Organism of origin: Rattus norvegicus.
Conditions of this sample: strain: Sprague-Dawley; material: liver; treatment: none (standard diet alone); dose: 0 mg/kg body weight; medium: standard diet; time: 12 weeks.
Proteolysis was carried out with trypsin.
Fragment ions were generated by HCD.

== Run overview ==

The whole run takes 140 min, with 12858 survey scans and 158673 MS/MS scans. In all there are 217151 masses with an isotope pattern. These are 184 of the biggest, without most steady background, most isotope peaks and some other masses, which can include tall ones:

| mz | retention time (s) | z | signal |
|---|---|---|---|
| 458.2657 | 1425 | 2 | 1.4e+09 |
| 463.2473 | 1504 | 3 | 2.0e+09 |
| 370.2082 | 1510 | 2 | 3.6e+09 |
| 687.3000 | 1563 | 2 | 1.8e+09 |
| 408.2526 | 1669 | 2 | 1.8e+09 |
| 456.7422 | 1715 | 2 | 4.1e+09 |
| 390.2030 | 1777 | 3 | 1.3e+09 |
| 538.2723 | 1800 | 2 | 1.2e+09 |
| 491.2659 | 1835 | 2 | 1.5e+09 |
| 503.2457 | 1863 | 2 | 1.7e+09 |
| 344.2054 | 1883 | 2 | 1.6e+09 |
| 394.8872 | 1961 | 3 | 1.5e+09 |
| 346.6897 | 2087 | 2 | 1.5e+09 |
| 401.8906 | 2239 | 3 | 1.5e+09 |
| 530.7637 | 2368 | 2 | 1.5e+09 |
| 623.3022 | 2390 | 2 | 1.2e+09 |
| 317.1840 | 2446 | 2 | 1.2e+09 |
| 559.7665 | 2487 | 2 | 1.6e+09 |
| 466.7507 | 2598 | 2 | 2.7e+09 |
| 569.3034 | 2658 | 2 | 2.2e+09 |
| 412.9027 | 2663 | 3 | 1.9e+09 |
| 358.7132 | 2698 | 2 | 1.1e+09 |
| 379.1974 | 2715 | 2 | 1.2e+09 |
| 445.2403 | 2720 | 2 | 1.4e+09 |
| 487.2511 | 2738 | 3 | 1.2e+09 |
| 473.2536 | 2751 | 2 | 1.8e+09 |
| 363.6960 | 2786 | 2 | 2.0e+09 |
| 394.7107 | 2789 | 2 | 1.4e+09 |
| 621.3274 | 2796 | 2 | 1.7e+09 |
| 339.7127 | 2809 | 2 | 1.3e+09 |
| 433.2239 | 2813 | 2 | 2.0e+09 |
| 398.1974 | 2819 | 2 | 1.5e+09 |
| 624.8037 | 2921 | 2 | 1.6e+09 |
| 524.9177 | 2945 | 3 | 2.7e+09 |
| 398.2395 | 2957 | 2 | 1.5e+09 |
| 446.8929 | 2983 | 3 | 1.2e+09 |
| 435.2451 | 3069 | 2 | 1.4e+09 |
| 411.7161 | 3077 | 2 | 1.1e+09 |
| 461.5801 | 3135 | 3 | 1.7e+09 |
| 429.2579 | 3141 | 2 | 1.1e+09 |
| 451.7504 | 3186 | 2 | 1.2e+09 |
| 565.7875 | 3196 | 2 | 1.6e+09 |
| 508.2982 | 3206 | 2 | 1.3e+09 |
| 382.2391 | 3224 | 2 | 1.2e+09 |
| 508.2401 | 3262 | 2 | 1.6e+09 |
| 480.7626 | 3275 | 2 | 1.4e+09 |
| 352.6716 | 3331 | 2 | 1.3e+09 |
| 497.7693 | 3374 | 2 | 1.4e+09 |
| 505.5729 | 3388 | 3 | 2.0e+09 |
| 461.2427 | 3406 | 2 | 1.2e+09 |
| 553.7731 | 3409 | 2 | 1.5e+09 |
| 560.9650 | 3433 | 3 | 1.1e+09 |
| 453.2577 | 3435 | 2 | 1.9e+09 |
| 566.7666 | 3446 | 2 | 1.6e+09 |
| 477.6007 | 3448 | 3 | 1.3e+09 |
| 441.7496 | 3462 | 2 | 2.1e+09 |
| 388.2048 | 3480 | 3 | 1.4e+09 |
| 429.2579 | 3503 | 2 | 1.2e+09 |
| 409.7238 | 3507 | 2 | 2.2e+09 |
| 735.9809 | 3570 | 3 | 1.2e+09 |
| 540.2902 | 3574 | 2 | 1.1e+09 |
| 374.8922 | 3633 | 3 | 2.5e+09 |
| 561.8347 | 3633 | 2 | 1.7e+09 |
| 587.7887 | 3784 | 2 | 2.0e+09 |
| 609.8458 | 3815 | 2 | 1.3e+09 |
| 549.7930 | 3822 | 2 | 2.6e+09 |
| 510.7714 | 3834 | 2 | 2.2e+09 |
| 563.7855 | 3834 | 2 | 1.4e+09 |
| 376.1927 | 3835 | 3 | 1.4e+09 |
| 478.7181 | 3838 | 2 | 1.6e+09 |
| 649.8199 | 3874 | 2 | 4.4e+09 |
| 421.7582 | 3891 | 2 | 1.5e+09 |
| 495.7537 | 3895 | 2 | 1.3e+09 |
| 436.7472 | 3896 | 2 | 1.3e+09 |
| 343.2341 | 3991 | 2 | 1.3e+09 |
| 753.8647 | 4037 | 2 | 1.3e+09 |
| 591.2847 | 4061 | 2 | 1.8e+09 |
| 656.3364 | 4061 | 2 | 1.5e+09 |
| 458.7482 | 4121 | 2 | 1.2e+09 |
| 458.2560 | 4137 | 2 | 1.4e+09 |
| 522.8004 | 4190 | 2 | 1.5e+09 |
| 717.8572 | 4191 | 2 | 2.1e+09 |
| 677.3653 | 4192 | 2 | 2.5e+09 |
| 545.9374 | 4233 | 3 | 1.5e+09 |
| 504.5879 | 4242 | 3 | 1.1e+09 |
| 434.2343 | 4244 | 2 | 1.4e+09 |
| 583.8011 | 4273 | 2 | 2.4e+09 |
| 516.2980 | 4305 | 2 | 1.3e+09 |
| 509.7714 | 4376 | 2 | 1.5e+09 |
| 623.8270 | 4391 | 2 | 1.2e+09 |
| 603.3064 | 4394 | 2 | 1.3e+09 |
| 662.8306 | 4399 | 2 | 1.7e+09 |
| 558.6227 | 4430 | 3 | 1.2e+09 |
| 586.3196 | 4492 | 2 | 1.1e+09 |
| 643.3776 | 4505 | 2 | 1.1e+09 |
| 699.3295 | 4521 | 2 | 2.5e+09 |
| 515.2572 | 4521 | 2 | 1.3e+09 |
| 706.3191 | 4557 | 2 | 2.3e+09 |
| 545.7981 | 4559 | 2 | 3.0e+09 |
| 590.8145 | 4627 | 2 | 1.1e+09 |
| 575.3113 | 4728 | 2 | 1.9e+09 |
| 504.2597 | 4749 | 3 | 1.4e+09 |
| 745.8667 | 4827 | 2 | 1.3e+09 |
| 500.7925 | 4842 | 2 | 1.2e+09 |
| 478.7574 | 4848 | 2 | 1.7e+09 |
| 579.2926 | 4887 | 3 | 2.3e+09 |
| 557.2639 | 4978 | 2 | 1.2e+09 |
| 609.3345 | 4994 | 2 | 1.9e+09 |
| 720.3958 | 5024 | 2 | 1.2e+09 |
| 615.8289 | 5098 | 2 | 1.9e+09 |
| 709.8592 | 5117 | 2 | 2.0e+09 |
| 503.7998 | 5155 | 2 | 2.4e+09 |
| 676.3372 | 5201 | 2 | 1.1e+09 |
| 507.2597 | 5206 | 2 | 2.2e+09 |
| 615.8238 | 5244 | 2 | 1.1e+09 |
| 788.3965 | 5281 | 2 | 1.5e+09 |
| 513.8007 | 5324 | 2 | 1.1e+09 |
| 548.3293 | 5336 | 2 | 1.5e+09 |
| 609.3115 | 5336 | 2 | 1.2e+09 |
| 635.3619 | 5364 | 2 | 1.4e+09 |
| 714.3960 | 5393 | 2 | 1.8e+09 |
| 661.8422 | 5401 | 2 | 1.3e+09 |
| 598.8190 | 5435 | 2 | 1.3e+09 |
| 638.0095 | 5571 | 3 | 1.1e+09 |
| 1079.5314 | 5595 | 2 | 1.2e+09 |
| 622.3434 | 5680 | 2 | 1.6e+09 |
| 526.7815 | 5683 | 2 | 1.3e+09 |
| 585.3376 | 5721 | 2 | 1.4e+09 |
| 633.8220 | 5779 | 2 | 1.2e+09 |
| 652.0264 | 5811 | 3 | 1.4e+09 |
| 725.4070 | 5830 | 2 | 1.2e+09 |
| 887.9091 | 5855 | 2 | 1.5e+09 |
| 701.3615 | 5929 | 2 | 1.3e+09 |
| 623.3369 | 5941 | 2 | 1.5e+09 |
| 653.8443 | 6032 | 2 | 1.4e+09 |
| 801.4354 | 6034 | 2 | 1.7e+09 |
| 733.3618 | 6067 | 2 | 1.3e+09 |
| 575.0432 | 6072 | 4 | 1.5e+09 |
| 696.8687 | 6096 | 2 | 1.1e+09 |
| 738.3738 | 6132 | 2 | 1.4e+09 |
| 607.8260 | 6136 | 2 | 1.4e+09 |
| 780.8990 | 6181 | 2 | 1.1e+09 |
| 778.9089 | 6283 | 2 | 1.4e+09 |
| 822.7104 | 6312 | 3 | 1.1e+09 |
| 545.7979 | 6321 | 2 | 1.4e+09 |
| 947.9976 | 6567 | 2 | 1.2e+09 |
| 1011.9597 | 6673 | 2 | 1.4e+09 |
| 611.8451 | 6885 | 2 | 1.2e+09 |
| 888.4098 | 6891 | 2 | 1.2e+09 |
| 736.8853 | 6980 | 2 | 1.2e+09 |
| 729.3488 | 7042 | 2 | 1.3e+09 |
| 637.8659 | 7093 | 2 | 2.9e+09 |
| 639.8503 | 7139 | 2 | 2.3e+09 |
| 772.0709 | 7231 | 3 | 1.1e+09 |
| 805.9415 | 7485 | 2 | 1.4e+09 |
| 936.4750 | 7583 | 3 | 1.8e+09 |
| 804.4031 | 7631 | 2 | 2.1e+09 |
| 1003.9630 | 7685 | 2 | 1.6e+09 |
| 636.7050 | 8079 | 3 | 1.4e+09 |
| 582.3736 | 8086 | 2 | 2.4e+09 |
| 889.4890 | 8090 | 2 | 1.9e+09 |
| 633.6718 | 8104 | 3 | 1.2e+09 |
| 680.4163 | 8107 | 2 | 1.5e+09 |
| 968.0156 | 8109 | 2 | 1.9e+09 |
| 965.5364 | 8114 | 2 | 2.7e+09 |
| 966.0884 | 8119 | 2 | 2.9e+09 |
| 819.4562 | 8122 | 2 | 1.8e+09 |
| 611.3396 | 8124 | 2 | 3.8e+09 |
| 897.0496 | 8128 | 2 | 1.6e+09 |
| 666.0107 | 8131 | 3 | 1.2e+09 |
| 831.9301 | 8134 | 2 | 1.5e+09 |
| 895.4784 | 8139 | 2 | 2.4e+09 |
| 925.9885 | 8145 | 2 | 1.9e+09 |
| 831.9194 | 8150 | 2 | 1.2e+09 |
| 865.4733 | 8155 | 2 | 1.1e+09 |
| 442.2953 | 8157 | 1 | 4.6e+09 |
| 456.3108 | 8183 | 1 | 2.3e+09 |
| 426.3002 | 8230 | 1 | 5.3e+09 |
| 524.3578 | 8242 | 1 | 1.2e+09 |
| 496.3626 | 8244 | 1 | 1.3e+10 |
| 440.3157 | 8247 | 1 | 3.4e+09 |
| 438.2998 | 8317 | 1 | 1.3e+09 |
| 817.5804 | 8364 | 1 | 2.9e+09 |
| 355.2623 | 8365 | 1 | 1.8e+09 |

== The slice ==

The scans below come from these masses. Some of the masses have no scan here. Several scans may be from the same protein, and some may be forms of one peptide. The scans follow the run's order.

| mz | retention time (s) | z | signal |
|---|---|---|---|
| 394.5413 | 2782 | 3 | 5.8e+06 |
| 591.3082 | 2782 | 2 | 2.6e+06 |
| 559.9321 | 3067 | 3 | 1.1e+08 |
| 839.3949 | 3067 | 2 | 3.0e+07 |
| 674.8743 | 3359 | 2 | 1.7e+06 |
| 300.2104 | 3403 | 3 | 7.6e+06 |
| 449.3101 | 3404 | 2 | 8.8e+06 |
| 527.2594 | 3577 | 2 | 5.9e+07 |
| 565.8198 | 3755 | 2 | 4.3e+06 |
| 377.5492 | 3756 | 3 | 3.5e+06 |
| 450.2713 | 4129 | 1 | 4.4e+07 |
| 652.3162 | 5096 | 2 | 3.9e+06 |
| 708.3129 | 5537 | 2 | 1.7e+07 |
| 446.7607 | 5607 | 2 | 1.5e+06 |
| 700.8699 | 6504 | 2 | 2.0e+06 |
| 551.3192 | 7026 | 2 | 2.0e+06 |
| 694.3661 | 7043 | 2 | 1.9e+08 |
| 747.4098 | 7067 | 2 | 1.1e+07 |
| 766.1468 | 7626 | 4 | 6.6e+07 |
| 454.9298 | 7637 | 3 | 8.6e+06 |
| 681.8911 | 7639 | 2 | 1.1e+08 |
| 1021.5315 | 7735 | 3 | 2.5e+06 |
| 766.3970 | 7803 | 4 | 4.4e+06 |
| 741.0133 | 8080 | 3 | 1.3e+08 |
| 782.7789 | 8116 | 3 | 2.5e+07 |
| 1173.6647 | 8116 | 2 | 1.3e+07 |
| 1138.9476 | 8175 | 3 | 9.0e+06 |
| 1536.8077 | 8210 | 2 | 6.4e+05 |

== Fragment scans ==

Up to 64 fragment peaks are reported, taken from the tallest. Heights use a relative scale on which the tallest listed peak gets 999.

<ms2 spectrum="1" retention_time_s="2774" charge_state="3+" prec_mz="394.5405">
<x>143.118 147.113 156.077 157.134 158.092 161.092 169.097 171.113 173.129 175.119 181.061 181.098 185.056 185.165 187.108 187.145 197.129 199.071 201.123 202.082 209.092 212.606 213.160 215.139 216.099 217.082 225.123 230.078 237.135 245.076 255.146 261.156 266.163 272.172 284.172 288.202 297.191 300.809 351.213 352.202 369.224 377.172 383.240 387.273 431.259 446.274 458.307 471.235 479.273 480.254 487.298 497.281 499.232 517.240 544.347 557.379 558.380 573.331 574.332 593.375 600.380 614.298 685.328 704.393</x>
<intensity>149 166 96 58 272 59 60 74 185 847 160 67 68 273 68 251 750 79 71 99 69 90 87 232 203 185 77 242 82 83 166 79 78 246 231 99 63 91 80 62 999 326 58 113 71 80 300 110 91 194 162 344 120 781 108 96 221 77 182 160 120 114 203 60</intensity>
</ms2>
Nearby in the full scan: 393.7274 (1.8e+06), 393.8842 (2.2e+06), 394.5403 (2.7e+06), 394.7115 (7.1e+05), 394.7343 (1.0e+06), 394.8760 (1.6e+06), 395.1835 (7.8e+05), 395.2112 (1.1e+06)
Peptide: KSWDPAQPPR (confident)
Source protein: Cytochrome P450 2D26 (Cyp2d26, P10634)
Fragment matches: 158.092 = y(1)-17 | 175.119 = y(1) | 255.146 = y(2)-17 | 272.172 = y(2) | 351.213 = y(3)-18 | 352.202 = y(3)-17 | 369.224 = y(3) | 479.273 = y(4)-18 | 480.254 = y(4)-17 | 497.281 = y(4) | 499.232 = b(4)-18 | 517.240 = b(4) | 614.298 = b(5) | 685.328 = b(6)

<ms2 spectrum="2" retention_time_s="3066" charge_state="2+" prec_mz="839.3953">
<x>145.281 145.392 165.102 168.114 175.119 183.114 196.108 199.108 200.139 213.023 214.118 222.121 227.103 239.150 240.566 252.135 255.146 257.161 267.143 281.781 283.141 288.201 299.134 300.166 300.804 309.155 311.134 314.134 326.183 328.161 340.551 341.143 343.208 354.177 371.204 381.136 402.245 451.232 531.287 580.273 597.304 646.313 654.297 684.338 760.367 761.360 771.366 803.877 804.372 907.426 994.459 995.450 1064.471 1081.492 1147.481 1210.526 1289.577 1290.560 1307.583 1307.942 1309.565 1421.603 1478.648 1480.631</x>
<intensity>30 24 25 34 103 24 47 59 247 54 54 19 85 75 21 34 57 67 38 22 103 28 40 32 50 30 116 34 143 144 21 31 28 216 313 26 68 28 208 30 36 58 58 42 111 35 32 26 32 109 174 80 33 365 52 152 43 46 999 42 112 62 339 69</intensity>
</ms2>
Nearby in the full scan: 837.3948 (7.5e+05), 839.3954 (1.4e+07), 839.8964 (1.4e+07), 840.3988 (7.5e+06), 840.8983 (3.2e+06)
Peptide: AKGNPESSFNDENLR (confident)
Source protein: Cytochrome P450 2D26 (Cyp2d26, P10634) (or a close relative)
Fragment matches: 175.119 = y(1) | 183.114 = b(2)-17 | 199.108 = internal PE-28 | 200.139 = b(2) | 227.103 = internal PE | 239.150 = b(3)-18 | 257.161 = b(3) | 288.201 = y(2) | 300.166 = internal KGN | 314.134 = internal PES | 341.143 = internal NPE | 343.208 = a(4) | 354.177 = b(4)-17 | 371.204 = b(4) | 402.245 = y(3) | 451.232 = b(5)-17 | 531.287 = y(4) | 580.273 = b(6)-17 | 597.304 = b(6) | 646.313 = y(5) | 654.297 = y(11)^2 | 684.338 = b(7) | 760.367 = y(6) | 771.366 = b(8) | 803.877 = y(14)^2 | 804.372 = y(14)^2 M+1 | 907.426 = y(7) | 994.459 = y(8) | 1064.471 = y(9)-17 | 1081.492 = y(9) | 1210.526 = y(10) | 1289.577 = y(11)-18 | 1290.560 = y(11)-17 | 1307.583 = y(11) | 1478.648 = y(13)

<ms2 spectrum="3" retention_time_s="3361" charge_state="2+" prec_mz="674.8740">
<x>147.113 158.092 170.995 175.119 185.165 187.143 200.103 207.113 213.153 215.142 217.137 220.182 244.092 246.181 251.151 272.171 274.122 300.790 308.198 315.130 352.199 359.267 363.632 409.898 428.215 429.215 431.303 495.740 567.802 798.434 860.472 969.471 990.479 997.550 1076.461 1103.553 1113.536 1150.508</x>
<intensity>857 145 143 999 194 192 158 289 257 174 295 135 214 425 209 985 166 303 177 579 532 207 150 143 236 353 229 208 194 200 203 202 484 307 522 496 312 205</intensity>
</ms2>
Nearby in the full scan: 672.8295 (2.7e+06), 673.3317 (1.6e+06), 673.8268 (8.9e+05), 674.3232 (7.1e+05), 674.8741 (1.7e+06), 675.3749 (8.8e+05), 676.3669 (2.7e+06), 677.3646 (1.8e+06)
Peptide: TLHHEC(cam)IVLVK (confident)
Source protein: ADP-sugar pyrophosphatase (Nudt5, Q6AY63)
Fragment matches: 147.113 = y(1) | 187.143 = a(2) | 215.142 = b(2) | 246.181 = y(2) | 352.199 = b(3) | 359.267 = y(3) | 495.740 = b(8)^2 | 567.802 = y(9)^2 | 990.479 = b(8) | 997.550 = y(8) | 1103.553 = b(9)

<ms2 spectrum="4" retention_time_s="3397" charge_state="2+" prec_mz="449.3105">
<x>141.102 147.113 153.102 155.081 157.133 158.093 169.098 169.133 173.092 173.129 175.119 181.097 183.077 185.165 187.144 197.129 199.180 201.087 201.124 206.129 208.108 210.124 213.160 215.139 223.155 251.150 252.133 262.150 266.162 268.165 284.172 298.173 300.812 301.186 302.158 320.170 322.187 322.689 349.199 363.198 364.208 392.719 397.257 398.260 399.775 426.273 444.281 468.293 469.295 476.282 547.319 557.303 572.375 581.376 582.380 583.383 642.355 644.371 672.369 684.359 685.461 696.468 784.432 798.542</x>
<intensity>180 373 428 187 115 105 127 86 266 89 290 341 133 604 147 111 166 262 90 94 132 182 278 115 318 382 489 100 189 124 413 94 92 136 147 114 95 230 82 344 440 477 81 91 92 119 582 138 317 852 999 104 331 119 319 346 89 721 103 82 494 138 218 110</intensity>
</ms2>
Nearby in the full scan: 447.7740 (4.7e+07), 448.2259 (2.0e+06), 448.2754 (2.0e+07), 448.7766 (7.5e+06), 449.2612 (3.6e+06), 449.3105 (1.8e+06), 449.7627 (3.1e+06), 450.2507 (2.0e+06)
Peptide: VLIKPSIK (confident)
Source protein: Flavin-containing monooxygenase 1 (Fmo1, P36365)
Fragment matches: 147.113 = y(1) | 185.165 = a(2) | 213.160 = b(2) | 399.775 = y(7)^2 | 426.273 = y(4)-18 | 444.281 = y(4) | 572.375 = y(5) | 685.461 = y(6) | 798.542 = y(7)

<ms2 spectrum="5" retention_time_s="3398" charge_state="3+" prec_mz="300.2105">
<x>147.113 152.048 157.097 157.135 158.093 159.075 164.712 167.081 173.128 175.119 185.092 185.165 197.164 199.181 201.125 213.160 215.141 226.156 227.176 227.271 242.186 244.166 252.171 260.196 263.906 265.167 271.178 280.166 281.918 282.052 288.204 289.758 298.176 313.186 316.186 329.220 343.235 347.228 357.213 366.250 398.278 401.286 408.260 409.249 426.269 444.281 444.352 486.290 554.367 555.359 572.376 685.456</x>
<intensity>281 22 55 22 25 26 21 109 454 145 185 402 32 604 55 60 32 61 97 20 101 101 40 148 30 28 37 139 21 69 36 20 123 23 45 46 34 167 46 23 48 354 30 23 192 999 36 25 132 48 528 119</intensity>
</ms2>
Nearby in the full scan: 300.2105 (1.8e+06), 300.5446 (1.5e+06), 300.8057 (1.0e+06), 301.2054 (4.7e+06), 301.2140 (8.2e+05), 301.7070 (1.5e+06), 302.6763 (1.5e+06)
Peptide: VLIKPSIK with an M+1 precursor (confident)
Source protein: Flavin-containing monooxygenase 1 (Fmo1, P36365)
Fragment matches: 147.113 = y(1) | 157.097 = internal PS-28 | 167.081 = internal PS-18 | 173.128 = internal SI-28 | 185.092 = internal PS | 185.165 = a(2) | 199.181 = internal LI-28 | 201.125 = internal SI | 213.160 = b(2) | 226.156 = internal KP | 227.176 = internal LI | 242.186 = y(2)-18 | 260.196 = y(2) | 280.166 = internal PSI-18 | 298.176 = internal PSI | 313.186 = internal KPS | 329.220 = y(3)-18 | 343.235 = y(6)^2 | 347.228 = y(3) | 426.269 = y(4)-18 | 444.281 = y(4) | 554.367 = y(5)-18 | 572.376 = y(5) | 685.456 = y(6)

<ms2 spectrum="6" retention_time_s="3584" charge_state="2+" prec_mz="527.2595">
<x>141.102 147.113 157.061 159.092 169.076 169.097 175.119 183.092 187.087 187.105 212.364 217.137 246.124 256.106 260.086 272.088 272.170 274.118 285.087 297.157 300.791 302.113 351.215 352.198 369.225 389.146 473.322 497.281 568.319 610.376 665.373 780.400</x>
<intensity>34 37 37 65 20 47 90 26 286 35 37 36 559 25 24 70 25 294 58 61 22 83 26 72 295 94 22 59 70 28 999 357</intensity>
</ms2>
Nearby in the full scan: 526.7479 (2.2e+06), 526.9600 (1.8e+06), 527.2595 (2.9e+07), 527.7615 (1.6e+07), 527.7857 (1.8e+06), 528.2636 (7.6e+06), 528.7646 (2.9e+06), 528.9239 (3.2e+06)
Against scan 1, this peptide measures about 128.10 Da lighter. The peaks in common include scan 1's y(1), y(2), y(3) and y(4). Moved by the same mass: that scan's b(4) to 389.146 (b(3) here).
Peptide: SWDPAQPPR (confident)
Source protein: Cytochrome P450 2D26 (Cyp2d26, P10634)
Fragment matches: 141.102 = internal PA-28 | 159.092 = immonium W | 169.097 = internal PA | 175.119 = y(1) | 246.124 = a(2) | 256.106 = b(2)-18 | 272.170 = y(2) | 274.118 = b(2) | 297.157 = internal PAQ | 302.113 = internal WD | 351.215 = y(3)-18 | 352.198 = y(3)-17 | 369.225 = y(3) | 389.146 = b(3) | 497.281 = y(4) | 568.319 = y(5) | 665.373 = y(6) | 780.400 = y(7)

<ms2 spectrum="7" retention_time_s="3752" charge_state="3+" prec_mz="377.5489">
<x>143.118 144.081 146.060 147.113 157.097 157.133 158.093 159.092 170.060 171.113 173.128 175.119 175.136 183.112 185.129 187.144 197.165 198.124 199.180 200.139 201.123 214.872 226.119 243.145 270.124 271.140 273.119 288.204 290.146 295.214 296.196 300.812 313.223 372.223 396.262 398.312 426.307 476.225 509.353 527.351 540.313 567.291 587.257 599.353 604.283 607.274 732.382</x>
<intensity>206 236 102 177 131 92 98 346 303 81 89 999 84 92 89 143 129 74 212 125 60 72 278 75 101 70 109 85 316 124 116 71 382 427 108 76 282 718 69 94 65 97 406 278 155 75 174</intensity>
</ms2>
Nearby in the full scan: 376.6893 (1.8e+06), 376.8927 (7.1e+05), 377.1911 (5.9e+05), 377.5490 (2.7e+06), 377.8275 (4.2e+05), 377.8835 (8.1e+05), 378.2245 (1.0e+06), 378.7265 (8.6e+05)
Peptide: KAILTQWDR (confident)
Source protein: Flavin-containing monooxygenase 1 (Fmo1, P36365)
Fragment matches: 157.133 = internal AI-28 | 158.093 = y(1)-17 | 159.092 = immonium W | 175.119 = y(1) | 183.112 = b(2)-17 | 185.129 = internal AI | 200.139 = b(2) | 273.119 = y(2)-17 | 290.146 = y(2) | 295.214 = b(3)-18 | 296.196 = b(3)-17 | 313.223 = b(3) | 398.312 = a(4) | 426.307 = b(4) | 476.225 = y(3) | 527.351 = b(5) | 587.257 = y(4)-17 | 604.283 = y(4)

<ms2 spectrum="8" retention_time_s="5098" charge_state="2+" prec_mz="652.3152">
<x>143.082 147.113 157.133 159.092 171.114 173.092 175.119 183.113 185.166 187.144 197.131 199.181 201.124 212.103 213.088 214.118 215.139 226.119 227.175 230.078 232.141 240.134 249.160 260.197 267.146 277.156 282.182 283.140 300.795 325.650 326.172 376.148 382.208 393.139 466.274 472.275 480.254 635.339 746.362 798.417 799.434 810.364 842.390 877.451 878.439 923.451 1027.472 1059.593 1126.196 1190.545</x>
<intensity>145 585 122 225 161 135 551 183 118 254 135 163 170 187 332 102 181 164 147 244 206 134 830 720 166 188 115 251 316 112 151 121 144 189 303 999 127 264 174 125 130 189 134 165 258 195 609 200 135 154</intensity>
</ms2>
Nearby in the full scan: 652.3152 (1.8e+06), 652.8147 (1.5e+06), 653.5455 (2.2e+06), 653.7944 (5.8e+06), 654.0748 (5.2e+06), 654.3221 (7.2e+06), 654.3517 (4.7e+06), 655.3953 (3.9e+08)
Peptide: IYDNYYPDLK (confident)
Source protein: Coxsackievirus and adenovirus receptor homolog (Cxadr, Q9R066)
Fragment matches: 147.113 = y(1) | 249.160 = a(2) | 260.197 = y(2) | 277.156 = b(2) | 326.172 = internal PDL | 376.148 = internal YPD | 393.139 = internal YDN | 472.275 = y(4) | 635.339 = y(5) | 1027.472 = y(8) | 1190.545 = y(9)

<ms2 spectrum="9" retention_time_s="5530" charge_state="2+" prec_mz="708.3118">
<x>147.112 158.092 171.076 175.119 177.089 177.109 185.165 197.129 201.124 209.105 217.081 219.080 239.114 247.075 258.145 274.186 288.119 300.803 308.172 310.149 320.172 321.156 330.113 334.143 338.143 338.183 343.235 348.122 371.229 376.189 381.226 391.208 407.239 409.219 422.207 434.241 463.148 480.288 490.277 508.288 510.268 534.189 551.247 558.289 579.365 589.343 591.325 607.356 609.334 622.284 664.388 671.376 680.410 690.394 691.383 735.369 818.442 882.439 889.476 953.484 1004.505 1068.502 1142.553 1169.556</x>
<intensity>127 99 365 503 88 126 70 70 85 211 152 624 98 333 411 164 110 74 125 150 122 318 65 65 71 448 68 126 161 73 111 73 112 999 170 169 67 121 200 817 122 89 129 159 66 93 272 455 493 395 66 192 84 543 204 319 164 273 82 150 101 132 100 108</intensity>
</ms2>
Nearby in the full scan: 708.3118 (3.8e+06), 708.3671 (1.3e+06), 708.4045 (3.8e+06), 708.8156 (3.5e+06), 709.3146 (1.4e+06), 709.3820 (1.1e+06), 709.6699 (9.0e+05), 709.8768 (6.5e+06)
Peptide: DMTDAFLAEM(ox)QK (confident)
Source protein: Cytochrome P450 2D26 (Cyp2d26, P10634)
Fragment matches: 147.112 = y(1) | 219.080 = a(2) | 247.075 = b(2) | 258.145 = y(2)-17 | 288.119 = internal TDA | 330.113 = b(3)-18 | 348.122 = b(3) | 422.207 = y(3) | 463.148 = b(4) | 534.189 = b(5) | 551.247 = y(4) | 558.289 = y(5)-64 | 622.284 = y(5) | 671.376 = y(6)-64 | 735.369 = y(6) | 818.442 = y(7)-64 | 882.439 = y(7) | 889.476 = y(8)-64 | 953.484 = y(8) | 1004.505 = y(9)-64 | 1068.502 = y(9) | 1169.556 = y(10)

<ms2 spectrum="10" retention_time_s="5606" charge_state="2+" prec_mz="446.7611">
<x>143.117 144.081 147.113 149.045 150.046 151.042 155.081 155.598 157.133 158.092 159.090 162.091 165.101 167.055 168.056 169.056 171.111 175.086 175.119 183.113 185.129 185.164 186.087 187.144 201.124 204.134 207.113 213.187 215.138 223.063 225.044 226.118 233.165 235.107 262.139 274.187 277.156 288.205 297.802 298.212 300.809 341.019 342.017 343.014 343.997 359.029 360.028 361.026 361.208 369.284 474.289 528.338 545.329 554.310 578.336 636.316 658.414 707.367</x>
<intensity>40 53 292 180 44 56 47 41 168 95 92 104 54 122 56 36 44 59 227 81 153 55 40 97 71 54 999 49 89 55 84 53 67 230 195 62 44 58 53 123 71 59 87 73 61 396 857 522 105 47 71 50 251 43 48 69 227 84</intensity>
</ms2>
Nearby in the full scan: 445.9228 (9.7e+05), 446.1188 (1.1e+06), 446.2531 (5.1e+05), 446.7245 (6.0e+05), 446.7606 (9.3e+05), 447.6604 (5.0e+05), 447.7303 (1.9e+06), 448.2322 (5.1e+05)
Peptide: SFIALVDK (confident)
Source protein: Cytochrome P450 2D26 (Cyp2d26, P10634)
Fragment matches: 147.113 = y(1) | 207.113 = a(2) | 235.107 = b(2) | 262.139 = y(2) | 298.212 = internal IAL | 361.208 = y(3) | 474.289 = y(4) | 545.329 = y(5) | 658.414 = y(6)

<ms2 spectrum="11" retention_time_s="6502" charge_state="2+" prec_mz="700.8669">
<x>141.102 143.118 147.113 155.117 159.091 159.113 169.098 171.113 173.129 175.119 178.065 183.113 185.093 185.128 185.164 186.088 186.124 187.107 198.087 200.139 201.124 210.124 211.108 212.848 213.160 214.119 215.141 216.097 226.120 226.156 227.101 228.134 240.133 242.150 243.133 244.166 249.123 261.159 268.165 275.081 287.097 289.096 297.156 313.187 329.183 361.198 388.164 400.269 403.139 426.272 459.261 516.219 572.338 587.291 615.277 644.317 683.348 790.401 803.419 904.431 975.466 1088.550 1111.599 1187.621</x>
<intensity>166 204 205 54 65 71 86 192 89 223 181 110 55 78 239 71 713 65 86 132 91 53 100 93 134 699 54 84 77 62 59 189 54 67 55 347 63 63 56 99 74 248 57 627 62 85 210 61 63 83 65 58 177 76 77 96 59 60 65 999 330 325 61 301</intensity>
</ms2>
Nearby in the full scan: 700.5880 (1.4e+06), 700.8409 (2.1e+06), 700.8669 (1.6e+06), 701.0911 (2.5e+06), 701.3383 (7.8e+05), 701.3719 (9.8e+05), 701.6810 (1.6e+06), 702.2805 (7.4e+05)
Peptide: (cam)-GVVLAPYGPEWR (likely)
Source protein: Cytochrome P450 2D26 (Cyp2d26, P10634) (or a close relative), if the peptide is right
Fragment matches: 141.102 = internal AP-28 | 159.091 = immonium W | 169.098 = internal AP | 175.119 = y(1) | 185.128 = internal LA | 185.164 = internal VL-28 | 186.124 = a(2) | 213.160 = internal VL | 214.119 = b(2) | 227.101 = internal PE | 313.187 = b(3) | 361.198 = y(2) | 426.272 = b(4) | 587.291 = y(4) | 644.317 = y(5) | 904.431 = y(7) | 975.466 = y(8) | 1088.550 = y(9) | 1187.621 = y(10)

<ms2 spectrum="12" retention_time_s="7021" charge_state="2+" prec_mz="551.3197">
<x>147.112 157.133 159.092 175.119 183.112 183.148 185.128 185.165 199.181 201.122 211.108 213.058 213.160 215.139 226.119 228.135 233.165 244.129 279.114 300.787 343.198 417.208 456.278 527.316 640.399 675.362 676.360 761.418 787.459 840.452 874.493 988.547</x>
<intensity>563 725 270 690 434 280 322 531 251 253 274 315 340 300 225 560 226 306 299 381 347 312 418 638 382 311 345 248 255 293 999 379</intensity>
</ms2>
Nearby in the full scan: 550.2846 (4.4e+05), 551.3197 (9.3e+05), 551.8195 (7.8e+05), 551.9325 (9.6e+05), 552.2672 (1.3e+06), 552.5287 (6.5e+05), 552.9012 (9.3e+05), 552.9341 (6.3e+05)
Peptide: LNSFIALVD(-h2o)K (probable)
Source protein: Cytochrome P450 2D26 (Cyp2d26, P10634)
Fragment matches: 147.112 = y(1) | 157.133 = internal IA-28 | 185.128 = internal IA | 185.165 = internal LV-28 | 211.108 = b(2)-17 | 213.160 = internal LV | 226.119 = y(2)-18 | 228.135 = b(2) | 244.129 = y(2) | 343.198 = y(3) | 456.278 = y(4) | 527.316 = y(5) | 640.399 = y(6) | 787.459 = y(7) | 874.493 = y(8) | 988.547 = y(9)

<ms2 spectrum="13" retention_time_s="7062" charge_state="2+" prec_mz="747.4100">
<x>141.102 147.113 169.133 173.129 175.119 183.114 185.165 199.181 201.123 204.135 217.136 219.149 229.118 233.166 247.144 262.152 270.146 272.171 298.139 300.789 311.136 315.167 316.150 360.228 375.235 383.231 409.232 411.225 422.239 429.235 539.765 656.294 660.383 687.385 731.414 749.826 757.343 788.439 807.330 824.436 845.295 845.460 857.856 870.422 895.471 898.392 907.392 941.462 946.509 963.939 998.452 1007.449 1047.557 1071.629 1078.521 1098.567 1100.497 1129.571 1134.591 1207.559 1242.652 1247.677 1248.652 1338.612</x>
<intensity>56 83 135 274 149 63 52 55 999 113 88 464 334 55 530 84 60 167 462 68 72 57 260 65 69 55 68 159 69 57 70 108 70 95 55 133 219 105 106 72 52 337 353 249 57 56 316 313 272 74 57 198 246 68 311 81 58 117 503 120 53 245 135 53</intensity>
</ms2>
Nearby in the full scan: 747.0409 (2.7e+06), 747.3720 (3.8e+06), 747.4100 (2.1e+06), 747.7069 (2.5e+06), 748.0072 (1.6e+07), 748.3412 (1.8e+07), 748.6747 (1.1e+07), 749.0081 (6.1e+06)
Peptide: VFLSTTGGAWVISR (confident)
Source protein: Flavin-containing monooxygenase 1 (Fmo1, P36365)
Fragment matches: 175.119 = y(1) | 219.149 = a(2) | 247.144 = b(2) | 262.152 = y(2) | 360.228 = b(3) | 375.235 = y(3) | 660.383 = y(5) | 731.414 = y(6) | 788.439 = y(7) | 845.460 = y(8) | 946.509 = y(9) | 1047.557 = y(10) | 1134.591 = y(11) | 1247.677 = y(12)
Probably mixed in: DLSLVTDC(cam)MEHALTSC(cam)HPR, 3+, precursor 748.01. Ions: 229.118 = b(2) | 272.171 = y(2) | 316.150 = b(3) | 409.232 = y(3) | 429.235 = b(4) | 656.294 = y(5) | 757.343 = y(6) | 870.422 = y(7) | 941.462 = y(8) | 1078.521 = y(9) | 1207.559 = y(10) | 1338.612 = y(11)

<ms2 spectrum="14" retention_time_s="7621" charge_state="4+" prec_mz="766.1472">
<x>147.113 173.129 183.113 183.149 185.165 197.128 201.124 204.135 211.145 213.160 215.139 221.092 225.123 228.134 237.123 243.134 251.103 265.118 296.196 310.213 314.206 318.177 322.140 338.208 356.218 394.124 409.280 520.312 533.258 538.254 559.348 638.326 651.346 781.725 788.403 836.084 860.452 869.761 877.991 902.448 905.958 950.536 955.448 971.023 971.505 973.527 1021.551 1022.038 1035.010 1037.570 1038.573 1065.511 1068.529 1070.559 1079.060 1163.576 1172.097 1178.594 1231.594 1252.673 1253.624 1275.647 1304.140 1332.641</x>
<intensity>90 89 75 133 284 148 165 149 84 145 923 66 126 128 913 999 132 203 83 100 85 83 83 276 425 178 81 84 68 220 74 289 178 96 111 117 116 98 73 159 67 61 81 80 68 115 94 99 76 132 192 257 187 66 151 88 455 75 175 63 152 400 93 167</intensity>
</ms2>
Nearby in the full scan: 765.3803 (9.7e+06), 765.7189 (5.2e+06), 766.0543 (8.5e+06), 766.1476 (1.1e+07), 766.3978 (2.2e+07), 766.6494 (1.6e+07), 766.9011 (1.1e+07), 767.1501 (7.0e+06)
Peptide: ELLVTYGEDTADRPLLPIYNHLGYGNK (confident)
Source protein: Cytochrome P450 2D26 (Cyp2d26, P10634)
Fragment matches: 147.113 = y(1) | 173.129 = internal VT-28 | 183.113 = internal VT-18 | 183.149 = internal PL-28 | 185.165 = internal LV-28 | 201.124 = internal VT | 211.145 = internal PL | 213.160 = internal LV | 215.139 = a(2) | 221.092 = internal YG | 225.123 = b(2)-18 | 237.123 = internal TY-28 | 243.134 = b(2) | 265.118 = internal TY | 296.196 = internal LVT-18 | 314.206 = internal LVT | 318.177 = y(3) | 322.140 = internal TYG | 338.208 = b(3)-18 | 356.218 = b(3) | 533.258 = y(9)^2 | 638.326 = y(11)^2 | 651.346 = y(6) | 781.725 = y(21)^3 | 788.403 = y(7) | 836.084 = y(22)^3 | 869.761 = y(23)^3 | 877.991 = y(15)^2 | 902.448 = y(8) | 971.023 = y(17)^2 | 1021.551 = y(18)^2 | 1065.511 = y(9) | 1079.060 = y(19)^2 | 1163.576 = y(21)-17^2 | 1172.097 = y(21)^2 | 1178.594 = y(10) | 1253.624 = y(22)^2 | 1275.647 = y(11) | 1304.140 = y(23)^2

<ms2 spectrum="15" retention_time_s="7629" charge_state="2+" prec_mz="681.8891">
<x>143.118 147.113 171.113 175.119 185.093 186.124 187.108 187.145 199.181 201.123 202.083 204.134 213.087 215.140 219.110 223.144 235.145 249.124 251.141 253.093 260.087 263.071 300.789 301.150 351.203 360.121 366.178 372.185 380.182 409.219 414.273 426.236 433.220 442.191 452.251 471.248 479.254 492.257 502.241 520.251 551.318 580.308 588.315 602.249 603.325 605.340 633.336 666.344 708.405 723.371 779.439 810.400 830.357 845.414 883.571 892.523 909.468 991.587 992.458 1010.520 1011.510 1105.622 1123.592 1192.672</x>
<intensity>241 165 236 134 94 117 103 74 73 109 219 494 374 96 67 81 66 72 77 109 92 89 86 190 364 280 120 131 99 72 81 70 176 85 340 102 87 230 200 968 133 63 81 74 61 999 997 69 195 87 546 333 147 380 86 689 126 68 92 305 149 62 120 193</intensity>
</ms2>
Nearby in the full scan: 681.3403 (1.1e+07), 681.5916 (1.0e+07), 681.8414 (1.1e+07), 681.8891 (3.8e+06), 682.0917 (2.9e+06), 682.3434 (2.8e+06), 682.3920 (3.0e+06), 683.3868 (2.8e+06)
Peptide: AVSNVIASLVYAR (confident)
Source protein: Cytochrome P450 2D26 (Cyp2d26, P10634)
Fragment matches: 143.118 = a(2) | 171.113 = b(2) | 175.119 = y(1) | 301.150 = internal VSN | 372.185 = b(4) | 409.219 = y(3) | 471.248 = b(5) | 588.315 = y(11)-17^2 | 708.405 = y(6) | 779.439 = y(7) | 892.523 = y(8) | 991.587 = y(9) | 1105.622 = y(10) | 1192.672 = y(11)
Probably mixed in: RFESIPDM(ox)LELDHLTVSGDVTFGK, 4+, precursor 681.34. Ions: 147.113 = y(1) | 204.134 = y(2) | 351.203 = y(3) | 433.220 = b(3) | 452.251 = y(4) | 520.251 = b(4) | 551.318 = y(5) | 633.336 = b(5) | 666.344 = y(6) | 723.371 = y(7) | 810.400 = y(8) | 845.414 = b(7) | 909.468 = y(9) | 1010.520 = y(10) | 1123.592 = y(11)

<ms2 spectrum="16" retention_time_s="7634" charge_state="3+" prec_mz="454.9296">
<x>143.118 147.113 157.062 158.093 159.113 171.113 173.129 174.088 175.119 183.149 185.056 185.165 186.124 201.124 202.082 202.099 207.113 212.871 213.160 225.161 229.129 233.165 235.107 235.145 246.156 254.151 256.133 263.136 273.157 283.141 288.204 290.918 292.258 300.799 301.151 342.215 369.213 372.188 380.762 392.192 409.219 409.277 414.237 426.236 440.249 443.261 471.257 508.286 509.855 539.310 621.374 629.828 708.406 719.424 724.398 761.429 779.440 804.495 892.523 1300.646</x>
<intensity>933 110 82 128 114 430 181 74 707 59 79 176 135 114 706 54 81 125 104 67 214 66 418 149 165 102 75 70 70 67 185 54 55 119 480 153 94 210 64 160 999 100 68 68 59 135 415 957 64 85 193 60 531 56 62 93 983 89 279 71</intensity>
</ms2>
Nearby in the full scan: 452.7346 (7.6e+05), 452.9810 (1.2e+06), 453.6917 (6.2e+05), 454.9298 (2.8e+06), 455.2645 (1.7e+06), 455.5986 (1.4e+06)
The same neutral mass as scan 15, in a different charge state and at about the same time. The peaks in common include that scan's b(2), b(4), b(5), y(1), y(3), y(6), y(7) and y(8).
Peptide: AVSNVIASLVYAR (confident)
Source protein: Cytochrome P450 2D26 (Cyp2d26, P10634)
Fragment matches: 143.118 = a(2) | 158.093 = y(1)-17 | 171.113 = b(2) | 173.129 = internal SL-28 | 174.088 = internal SN-28 | 175.119 = y(1) | 185.165 = internal VI-28 | 201.124 = internal SL | 202.082 = internal SN | 207.113 = internal YA-28 | 213.160 = internal VI | 229.129 = y(2)-17 | 235.107 = internal YA | 246.156 = y(2) | 283.141 = internal VSN-18 | 301.151 = internal VSN | 372.188 = b(4) | 392.192 = y(3)-17 | 409.219 = y(3) | 414.237 = internal SNVI | 443.261 = a(5) | 471.257 = b(5) | 508.286 = y(4) | 621.374 = y(5) | 708.406 = y(6) | 724.398 = b(8)-18 | 761.429 = y(7)-18 | 779.440 = y(7) | 892.523 = y(8)

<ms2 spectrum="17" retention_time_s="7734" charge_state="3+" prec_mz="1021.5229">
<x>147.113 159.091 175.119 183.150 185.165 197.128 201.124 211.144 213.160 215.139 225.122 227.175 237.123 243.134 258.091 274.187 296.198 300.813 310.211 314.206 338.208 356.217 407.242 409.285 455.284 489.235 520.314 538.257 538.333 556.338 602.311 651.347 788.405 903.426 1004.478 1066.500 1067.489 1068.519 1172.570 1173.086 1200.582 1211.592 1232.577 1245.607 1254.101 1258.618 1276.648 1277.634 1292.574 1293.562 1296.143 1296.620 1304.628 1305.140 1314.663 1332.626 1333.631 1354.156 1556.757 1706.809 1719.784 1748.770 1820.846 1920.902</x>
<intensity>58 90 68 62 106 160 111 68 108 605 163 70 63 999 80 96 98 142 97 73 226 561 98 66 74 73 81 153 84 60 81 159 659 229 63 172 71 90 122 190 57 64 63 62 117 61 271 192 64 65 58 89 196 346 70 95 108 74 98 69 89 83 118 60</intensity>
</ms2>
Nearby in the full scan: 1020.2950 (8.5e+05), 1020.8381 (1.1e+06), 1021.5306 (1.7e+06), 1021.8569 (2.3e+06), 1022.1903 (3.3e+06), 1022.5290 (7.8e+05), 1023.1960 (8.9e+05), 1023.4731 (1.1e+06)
Compared with scan 14, this peptide measures about 0.99 Da heavier. Shared peaks include scan 14's b(2), b(3), y(1), y(6) and y(7). Shifted by that mass, divided by the ion's charge: that scan's y(8) to 903.426, y(9) to 1066.500, y(11) to 1276.648, y(21)^2 to 1172.570, y(22)^2 to 1254.101.
Peptide: ELLVTYGEDTADRPLLPIYN(deam)HLGYGNK (probable)
Source protein: Cytochrome P450 2D26 (Cyp2d26, P10634)
Fragment matches: 147.113 = y(1) | 183.150 = internal PL-28 | 185.165 = internal LV-28 | 201.124 = internal VT | 211.144 = internal PL | 213.160 = internal LV | 215.139 = a(2) | 225.122 = b(2)-18 | 227.175 = internal LL | 243.134 = b(2) | 296.198 = internal LVT-18 | 314.206 = internal LVT | 338.208 = b(3)-18 | 356.217 = b(3) | 455.284 = b(4) | 489.235 = internal PIYN(deam) | 538.257 = y(5) | 538.333 = b(5)-18 | 556.338 = b(5) | 651.347 = y(6) | 788.405 = y(7) | 903.426 = y(8) | 1066.500 = y(9) | 1172.570 = y(21)^2 | 1245.607 = y(22)-17^2 | 1254.101 = y(22)^2 | 1276.648 = y(11) | 1296.143 = y(23)-17^2 | 1304.628 = y(23)^2 | 1305.140 = y(23)^2 M+1 | 1354.156 = y(24)^2

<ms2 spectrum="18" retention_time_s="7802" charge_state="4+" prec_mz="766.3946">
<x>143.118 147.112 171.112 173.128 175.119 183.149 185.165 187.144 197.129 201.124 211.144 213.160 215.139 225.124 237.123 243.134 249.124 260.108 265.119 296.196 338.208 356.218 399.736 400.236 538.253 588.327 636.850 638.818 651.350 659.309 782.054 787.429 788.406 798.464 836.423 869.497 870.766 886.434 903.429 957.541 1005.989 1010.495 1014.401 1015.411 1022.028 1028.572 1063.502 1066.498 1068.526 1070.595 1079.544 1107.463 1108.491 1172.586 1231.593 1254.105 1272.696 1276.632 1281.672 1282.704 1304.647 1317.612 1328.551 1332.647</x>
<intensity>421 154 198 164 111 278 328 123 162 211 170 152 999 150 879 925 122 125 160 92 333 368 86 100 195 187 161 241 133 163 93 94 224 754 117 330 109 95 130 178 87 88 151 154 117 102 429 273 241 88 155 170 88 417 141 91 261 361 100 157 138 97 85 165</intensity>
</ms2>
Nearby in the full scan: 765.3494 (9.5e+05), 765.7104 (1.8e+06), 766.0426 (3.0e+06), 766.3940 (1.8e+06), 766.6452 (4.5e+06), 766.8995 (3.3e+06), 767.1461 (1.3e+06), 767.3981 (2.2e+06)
The same neutral mass as scan 17, at another charge. Recurring here: that scan's y(6), y(7), y(8), y(9), y(11), y(21)^2, y(22)^2 and y(23)^2.
Peptide: ELLVTYGEDTADRPLLPIYN(deam)HLGYGNK (confident)
Source protein: Cytochrome P450 2D26 (Cyp2d26, P10634)
Fragment matches: 147.112 = y(1) | 215.139 = a(2) | 225.124 = b(2)-18 | 243.134 = b(2) | 338.208 = b(3)-18 | 356.218 = b(3) | 538.253 = y(5) | 638.818 = y(11)^2 | 651.350 = y(6) | 782.054 = y(21)^3 | 788.406 = y(7) | 836.423 = y(22)^3 | 903.429 = y(8) | 1022.028 = y(18)^2 | 1066.498 = y(9) | 1079.544 = y(19)^2 | 1172.586 = y(21)^2 | 1254.105 = y(22)^2 | 1276.632 = y(11) | 1304.647 = y(23)^2

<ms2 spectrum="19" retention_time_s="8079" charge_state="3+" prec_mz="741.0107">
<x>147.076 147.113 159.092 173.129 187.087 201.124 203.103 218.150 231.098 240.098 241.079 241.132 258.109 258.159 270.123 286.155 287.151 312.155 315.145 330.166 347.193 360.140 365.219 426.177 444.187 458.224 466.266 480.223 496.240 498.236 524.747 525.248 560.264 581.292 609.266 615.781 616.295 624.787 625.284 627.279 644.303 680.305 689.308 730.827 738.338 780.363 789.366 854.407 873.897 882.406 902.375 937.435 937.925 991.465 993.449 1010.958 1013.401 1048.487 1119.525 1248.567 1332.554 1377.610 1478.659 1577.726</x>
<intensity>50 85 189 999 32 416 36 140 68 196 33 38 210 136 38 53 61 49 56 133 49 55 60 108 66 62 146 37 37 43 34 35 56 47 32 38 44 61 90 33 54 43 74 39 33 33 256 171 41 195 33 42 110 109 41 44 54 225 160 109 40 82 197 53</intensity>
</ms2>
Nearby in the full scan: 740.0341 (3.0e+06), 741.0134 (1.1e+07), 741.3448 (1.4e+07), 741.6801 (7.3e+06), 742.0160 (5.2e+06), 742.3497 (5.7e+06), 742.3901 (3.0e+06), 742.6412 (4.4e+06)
Peptide: SLEQWVTEEAGHLC(cam)DTFAK (confident)
Source protein: Cytochrome P450 2D26 (Cyp2d26, P10634)
Fragment matches: 147.113 = y(1) | 159.092 = immonium W | 173.129 = a(2) | 201.124 = b(2) | 203.103 = internal TE-28 | 218.150 = y(2) | 231.098 = internal TE | 240.098 = internal EQ-18 | 258.109 = internal EQ | 258.159 = internal WV-28 | 286.155 = internal WV | 287.151 = internal QW-28 | 312.155 = b(3)-18 | 315.145 = internal QW | 330.166 = b(3) | 360.140 = internal TEE | 365.219 = y(3) | 426.177 = internal EQW-18 | 444.187 = internal EQW | 458.224 = b(4) | 466.266 = y(4) | 496.240 = y(8)^2 | 524.747 = y(9)^2 | 525.248 = y(9)^2 M+1 | 560.264 = y(10)^2 | 581.292 = y(5) | 615.781 = y(11)-18^2 | 624.787 = y(11)^2 | 625.284 = y(11)^2 M+1 | 627.279 = b(5)-17 | 644.303 = b(5) | 680.305 = y(12)-18^2 | 689.308 = y(12)^2 | 730.827 = y(13)-18^2 | 780.363 = y(14)-18^2 | 789.366 = y(14)^2 | 854.407 = y(7) | 873.897 = y(15)-17^2 | 882.406 = y(15)^2 | 937.435 = y(16)-18^2 | 937.925 = y(16)-17^2 | 991.465 = y(8) | 1010.958 = y(17)^2 | 1048.487 = y(9) | 1119.525 = y(10) | 1248.567 = y(11) | 1377.610 = y(12) | 1478.659 = y(13) | 1577.726 = y(14)

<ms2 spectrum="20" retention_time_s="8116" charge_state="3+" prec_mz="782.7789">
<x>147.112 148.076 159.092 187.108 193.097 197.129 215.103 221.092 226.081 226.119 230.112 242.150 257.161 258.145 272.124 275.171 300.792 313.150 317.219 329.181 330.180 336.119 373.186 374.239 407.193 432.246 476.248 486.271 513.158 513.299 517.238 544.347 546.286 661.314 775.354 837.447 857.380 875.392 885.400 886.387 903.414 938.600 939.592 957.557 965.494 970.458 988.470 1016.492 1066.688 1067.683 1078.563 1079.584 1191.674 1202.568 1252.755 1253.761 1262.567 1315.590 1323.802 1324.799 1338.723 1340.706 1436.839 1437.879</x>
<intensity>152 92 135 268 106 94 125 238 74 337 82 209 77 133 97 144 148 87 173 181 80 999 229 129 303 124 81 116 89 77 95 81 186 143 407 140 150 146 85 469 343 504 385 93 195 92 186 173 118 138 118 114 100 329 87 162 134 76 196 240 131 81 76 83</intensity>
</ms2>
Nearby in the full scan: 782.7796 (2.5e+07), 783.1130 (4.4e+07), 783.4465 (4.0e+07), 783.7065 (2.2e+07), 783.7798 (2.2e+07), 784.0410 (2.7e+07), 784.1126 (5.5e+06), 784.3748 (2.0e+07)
Peptide: YGDVFSLQIAWKPVVVINGLK (probable)
Source protein: Cytochrome P450 2D26 (Cyp2d26, P10634)
Fragment matches: 147.112 = y(1) | 159.092 = immonium W | 193.097 = a(2) | 221.092 = b(2) | 272.124 = internal GDV | 317.219 = y(3) | 329.181 = internal SLQ | 336.119 = b(3) | 476.248 = internal FSLQ | 544.347 = y(5) | 938.600 = y(9) | 1066.688 = y(10) | 1067.683 = y(10) M+1 | 1252.755 = y(11) | 1323.802 = y(12) | 1324.799 = y(12) M+1
Probably mixed in: AGTTWTQEIVDMIQNDGDVQK, 3+, precursor 783.71. Ions: 230.112 = b(3) | 275.171 = y(2) | 374.239 = y(3) | 517.238 = b(5) | 546.286 = y(5) | 661.314 = y(6) | 775.354 = y(7) | 875.392 = b(8) | 903.414 = y(8) | 988.470 = b(9) | 1016.492 = y(9) | 1202.568 = b(11) | 1262.567 = y(11)

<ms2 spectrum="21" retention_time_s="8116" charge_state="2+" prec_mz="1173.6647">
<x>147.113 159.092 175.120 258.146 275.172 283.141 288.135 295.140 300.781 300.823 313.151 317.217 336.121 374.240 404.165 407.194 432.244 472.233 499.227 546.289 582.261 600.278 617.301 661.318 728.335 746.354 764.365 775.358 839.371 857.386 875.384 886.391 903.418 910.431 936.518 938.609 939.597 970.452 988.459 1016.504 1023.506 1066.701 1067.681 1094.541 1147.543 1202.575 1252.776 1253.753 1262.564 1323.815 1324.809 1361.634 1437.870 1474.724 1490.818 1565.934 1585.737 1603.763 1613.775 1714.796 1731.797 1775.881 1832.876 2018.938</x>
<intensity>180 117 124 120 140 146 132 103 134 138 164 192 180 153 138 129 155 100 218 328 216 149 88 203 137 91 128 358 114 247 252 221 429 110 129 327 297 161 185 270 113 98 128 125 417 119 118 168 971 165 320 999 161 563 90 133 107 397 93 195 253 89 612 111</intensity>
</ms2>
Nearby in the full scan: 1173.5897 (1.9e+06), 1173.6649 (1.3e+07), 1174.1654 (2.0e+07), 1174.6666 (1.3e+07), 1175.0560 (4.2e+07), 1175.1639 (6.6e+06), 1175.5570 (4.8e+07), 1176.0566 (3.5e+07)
Same neutral mass as scan 20, in a different charge state and at about the same time. Recurring here: that scan's b(3), y(1), y(3), y(9), y(10), y(11) and y(12).
Peptide: YGDVFSLQIAWKPVVVINGLK (probable)
Source protein: Cytochrome P450 2D26 (Cyp2d26, P10634)
Fragment matches: 147.113 = y(1) | 159.092 = immonium W | 317.217 = y(3) | 336.121 = b(3) | 582.261 = b(5) | 764.365 = b(7)-18 | 910.431 = b(8) | 938.609 = y(9) | 1023.506 = b(9) | 1066.701 = y(10) | 1094.541 = b(10) | 1252.776 = y(11) | 1323.815 = y(12)

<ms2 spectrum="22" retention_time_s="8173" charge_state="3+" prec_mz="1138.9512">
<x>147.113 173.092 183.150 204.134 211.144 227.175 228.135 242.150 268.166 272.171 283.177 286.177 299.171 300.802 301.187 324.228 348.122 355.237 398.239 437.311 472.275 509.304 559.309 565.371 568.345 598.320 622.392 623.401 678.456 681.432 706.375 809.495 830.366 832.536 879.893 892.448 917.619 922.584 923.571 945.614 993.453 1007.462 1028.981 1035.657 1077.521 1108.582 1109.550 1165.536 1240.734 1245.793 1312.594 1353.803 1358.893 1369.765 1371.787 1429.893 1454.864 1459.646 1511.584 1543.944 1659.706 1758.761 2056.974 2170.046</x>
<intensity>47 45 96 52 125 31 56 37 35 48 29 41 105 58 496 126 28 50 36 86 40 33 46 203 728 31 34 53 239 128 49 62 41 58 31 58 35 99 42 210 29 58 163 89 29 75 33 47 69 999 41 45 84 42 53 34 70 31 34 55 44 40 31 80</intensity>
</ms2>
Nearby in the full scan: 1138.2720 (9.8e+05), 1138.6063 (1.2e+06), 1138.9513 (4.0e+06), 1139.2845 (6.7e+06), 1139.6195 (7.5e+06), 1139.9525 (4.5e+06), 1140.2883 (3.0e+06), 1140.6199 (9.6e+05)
Peptide: TLKESFGEDTGFM(ox)AEVLNAIPILLQIPGLPGK (confident)
Source protein: Cytochrome P450 2D26 (Cyp2d26, P10634)
Fragment matches: 147.113 = y(1) | 183.150 = internal IP-28 | 204.134 = y(2) | 211.144 = internal IP | 227.175 = internal IL | 228.135 = internal LN | 242.150 = internal LQ | 268.166 = internal IPG | 283.177 = y(3)-18 | 299.171 = internal LNA | 301.187 = y(3) | 324.228 = internal IPI | 348.122 = internal M(ox)AE | 355.237 = internal LLQ | 398.239 = internal VLNA | 437.311 = internal IPIL | 472.275 = b(4) | 559.309 = b(5) | 565.371 = internal PILLQ | 568.345 = y(6) | 623.401 = y(12)^2 | 678.456 = internal PILLQI | 681.432 = y(7) | 706.375 = b(6) | 809.495 = y(8) | 830.366 = b(15)^2 | 879.893 = b(16)^2 | 892.448 = b(8) | 922.584 = y(9) | 993.453 = b(18)^2 | 1007.462 = b(9) | 1028.981 = b(19)^2 | 1035.657 = y(10) | 1165.536 = b(11) | 1245.793 = y(12) | 1312.594 = b(12) | 1358.893 = y(13) | 1429.893 = y(14) | 1459.646 = b(13) | 1543.944 = y(15) | 1659.706 = b(15) | 1758.761 = b(16) | 2056.974 = b(19) | 2170.046 = b(20)

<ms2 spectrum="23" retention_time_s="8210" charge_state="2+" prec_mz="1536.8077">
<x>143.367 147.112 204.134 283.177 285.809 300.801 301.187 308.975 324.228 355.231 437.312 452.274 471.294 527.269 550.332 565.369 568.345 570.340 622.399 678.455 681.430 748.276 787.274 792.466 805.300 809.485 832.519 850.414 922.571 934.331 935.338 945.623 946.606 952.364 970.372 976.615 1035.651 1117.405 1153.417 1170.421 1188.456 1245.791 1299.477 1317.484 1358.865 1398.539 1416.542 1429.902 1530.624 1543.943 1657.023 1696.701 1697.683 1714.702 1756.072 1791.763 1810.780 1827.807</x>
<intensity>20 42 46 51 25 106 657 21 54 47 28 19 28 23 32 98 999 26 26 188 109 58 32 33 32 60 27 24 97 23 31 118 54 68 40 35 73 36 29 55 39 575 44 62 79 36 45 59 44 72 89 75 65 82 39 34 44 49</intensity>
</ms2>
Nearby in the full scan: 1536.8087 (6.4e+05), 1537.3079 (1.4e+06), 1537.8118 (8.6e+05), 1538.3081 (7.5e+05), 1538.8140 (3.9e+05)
Compared with scan 22, the neutral mass is about 342.23 Da lighter. The peaks in common include that scan's y(7), y(8), y(9), y(10), y(12), y(13), y(14) and y(15). Moved by the same mass: that scan's b(12) to 970.372 (b(9) here), b(13) to 1117.405 (b(10) here), b(15) to 1317.484 (b(12) here), b(16) to 1416.542 (b(13) here), b(20) to 1827.807 (b(17) here).
Peptide: ESFGEDTGFM(ox)AEVLNAIPILLQIPGLPGK (confident)
Source protein: Cytochrome P450 2D26 (Cyp2d26, P10634)
Fragment matches: 147.112 = y(1) | 204.134 = y(2) | 283.177 = y(3)-18 | 301.187 = y(3) | 324.228 = internal IPI | 355.231 = internal LLQ | 437.312 = internal IPIL | 471.294 = y(5) | 565.369 = internal PILLQ | 568.345 = y(6) | 678.455 = internal PILLQI | 681.430 = y(7) | 748.276 = b(7)-18 | 792.466 = y(8)-17 | 805.300 = b(8)-18 | 809.485 = y(8) | 922.571 = y(9) | 952.364 = b(9)-18 | 970.372 = b(9) | 1035.651 = y(10) | 1117.405 = b(10) | 1170.421 = b(11)-18 | 1188.456 = b(11) | 1245.791 = y(12) | 1299.477 = b(12)-18 | 1317.484 = b(12) | 1358.865 = y(13) | 1398.539 = b(13)-18 | 1416.542 = b(13) | 1429.902 = y(14) | 1543.943 = y(15) | 1657.023 = y(16) | 1696.701 = b(16)-18 | 1697.683 = b(16)-17 | 1714.702 = b(16) | 1810.780 = b(17)-17 | 1827.807 = b(17)

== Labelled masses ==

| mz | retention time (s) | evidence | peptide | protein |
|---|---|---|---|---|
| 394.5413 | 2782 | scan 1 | KSWDPAQPPR | Cyp2d26 |
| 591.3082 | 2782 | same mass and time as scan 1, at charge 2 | KSWDPAQPPR | Cyp2d26 |
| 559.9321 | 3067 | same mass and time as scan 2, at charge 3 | AKGNPESSFNDENLR | Cyp2d26 (or a close relative) |
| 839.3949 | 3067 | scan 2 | AKGNPESSFNDENLR | Cyp2d26 (or a close relative) |
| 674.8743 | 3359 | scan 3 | TLHHEC(cam)IVLVK | Nudt5 |
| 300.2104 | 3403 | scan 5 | VLIKPSIK with an M+1 precursor | Fmo1 |
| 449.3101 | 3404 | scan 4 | VLIKPSIK | Fmo1 |
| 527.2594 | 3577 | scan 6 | SWDPAQPPR | Cyp2d26 |
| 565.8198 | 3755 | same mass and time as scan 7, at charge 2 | KAILTQWDR | Fmo1 |
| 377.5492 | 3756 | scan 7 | KAILTQWDR | Fmo1 |
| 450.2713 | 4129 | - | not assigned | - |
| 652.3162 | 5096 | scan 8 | IYDNYYPDLK | Cxadr |
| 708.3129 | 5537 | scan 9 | DMTDAFLAEM(ox)QK | Cyp2d26 |
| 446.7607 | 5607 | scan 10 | SFIALVDK | Cyp2d26 |
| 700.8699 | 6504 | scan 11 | (cam)-GVVLAPYGPEWR (uncertain) | Cyp2d26 (or a close relative), if the peptide is right |
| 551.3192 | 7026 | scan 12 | LNSFIALVD(-h2o)K | Cyp2d26 |
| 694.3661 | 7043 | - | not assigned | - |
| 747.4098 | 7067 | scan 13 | VFLSTTGGAWVISR | Fmo1 |
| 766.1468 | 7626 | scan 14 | ELLVTYGEDTADRPLLPIYNHLGYGNK | Cyp2d26 |
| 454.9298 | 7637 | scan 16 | AVSNVIASLVYAR | Cyp2d26 |
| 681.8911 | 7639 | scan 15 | AVSNVIASLVYAR | Cyp2d26 |
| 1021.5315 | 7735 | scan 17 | ELLVTYGEDTADRPLLPIYN(deam)HLGYGNK | Cyp2d26 |
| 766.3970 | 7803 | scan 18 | ELLVTYGEDTADRPLLPIYN(deam)HLGYGNK | Cyp2d26 |
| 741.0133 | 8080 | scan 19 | SLEQWVTEEAGHLC(cam)DTFAK | Cyp2d26 |
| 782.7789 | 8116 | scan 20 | YGDVFSLQIAWKPVVVINGLK | Cyp2d26 |
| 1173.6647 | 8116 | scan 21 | YGDVFSLQIAWKPVVVINGLK | Cyp2d26 |
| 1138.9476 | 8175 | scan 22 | TLKESFGEDTGFM(ox)AEVLNAIPILLQIPGLPGK | Cyp2d26 |
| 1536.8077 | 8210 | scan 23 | ESFGEDTGFM(ox)AEVLNAIPILLQIPGLPGK | Cyp2d26 |

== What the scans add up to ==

- Scans 1, 2, 6, 9, 10, 12, 14, 15, 16, 17, 18, 19, 20, 21, 22 and 23: 12 peptides of Cytochrome P450 2D26 (Cyp2d26, P10634). These scans cover residues 68-88, 92-118, 151-169, 184-196, 211-242, 247-256 and 263-299 of its 500 residues. 1 of the peptides could also come from a close relative. Scan 11 may belong here too.
- Scans 4, 5, 7 and 13: 3 peptides of Flavin-containing monooxygenase 1 (Fmo1, P36365). These scans cover residues 210-223, 297-304 and 486-494 of its 532 residues.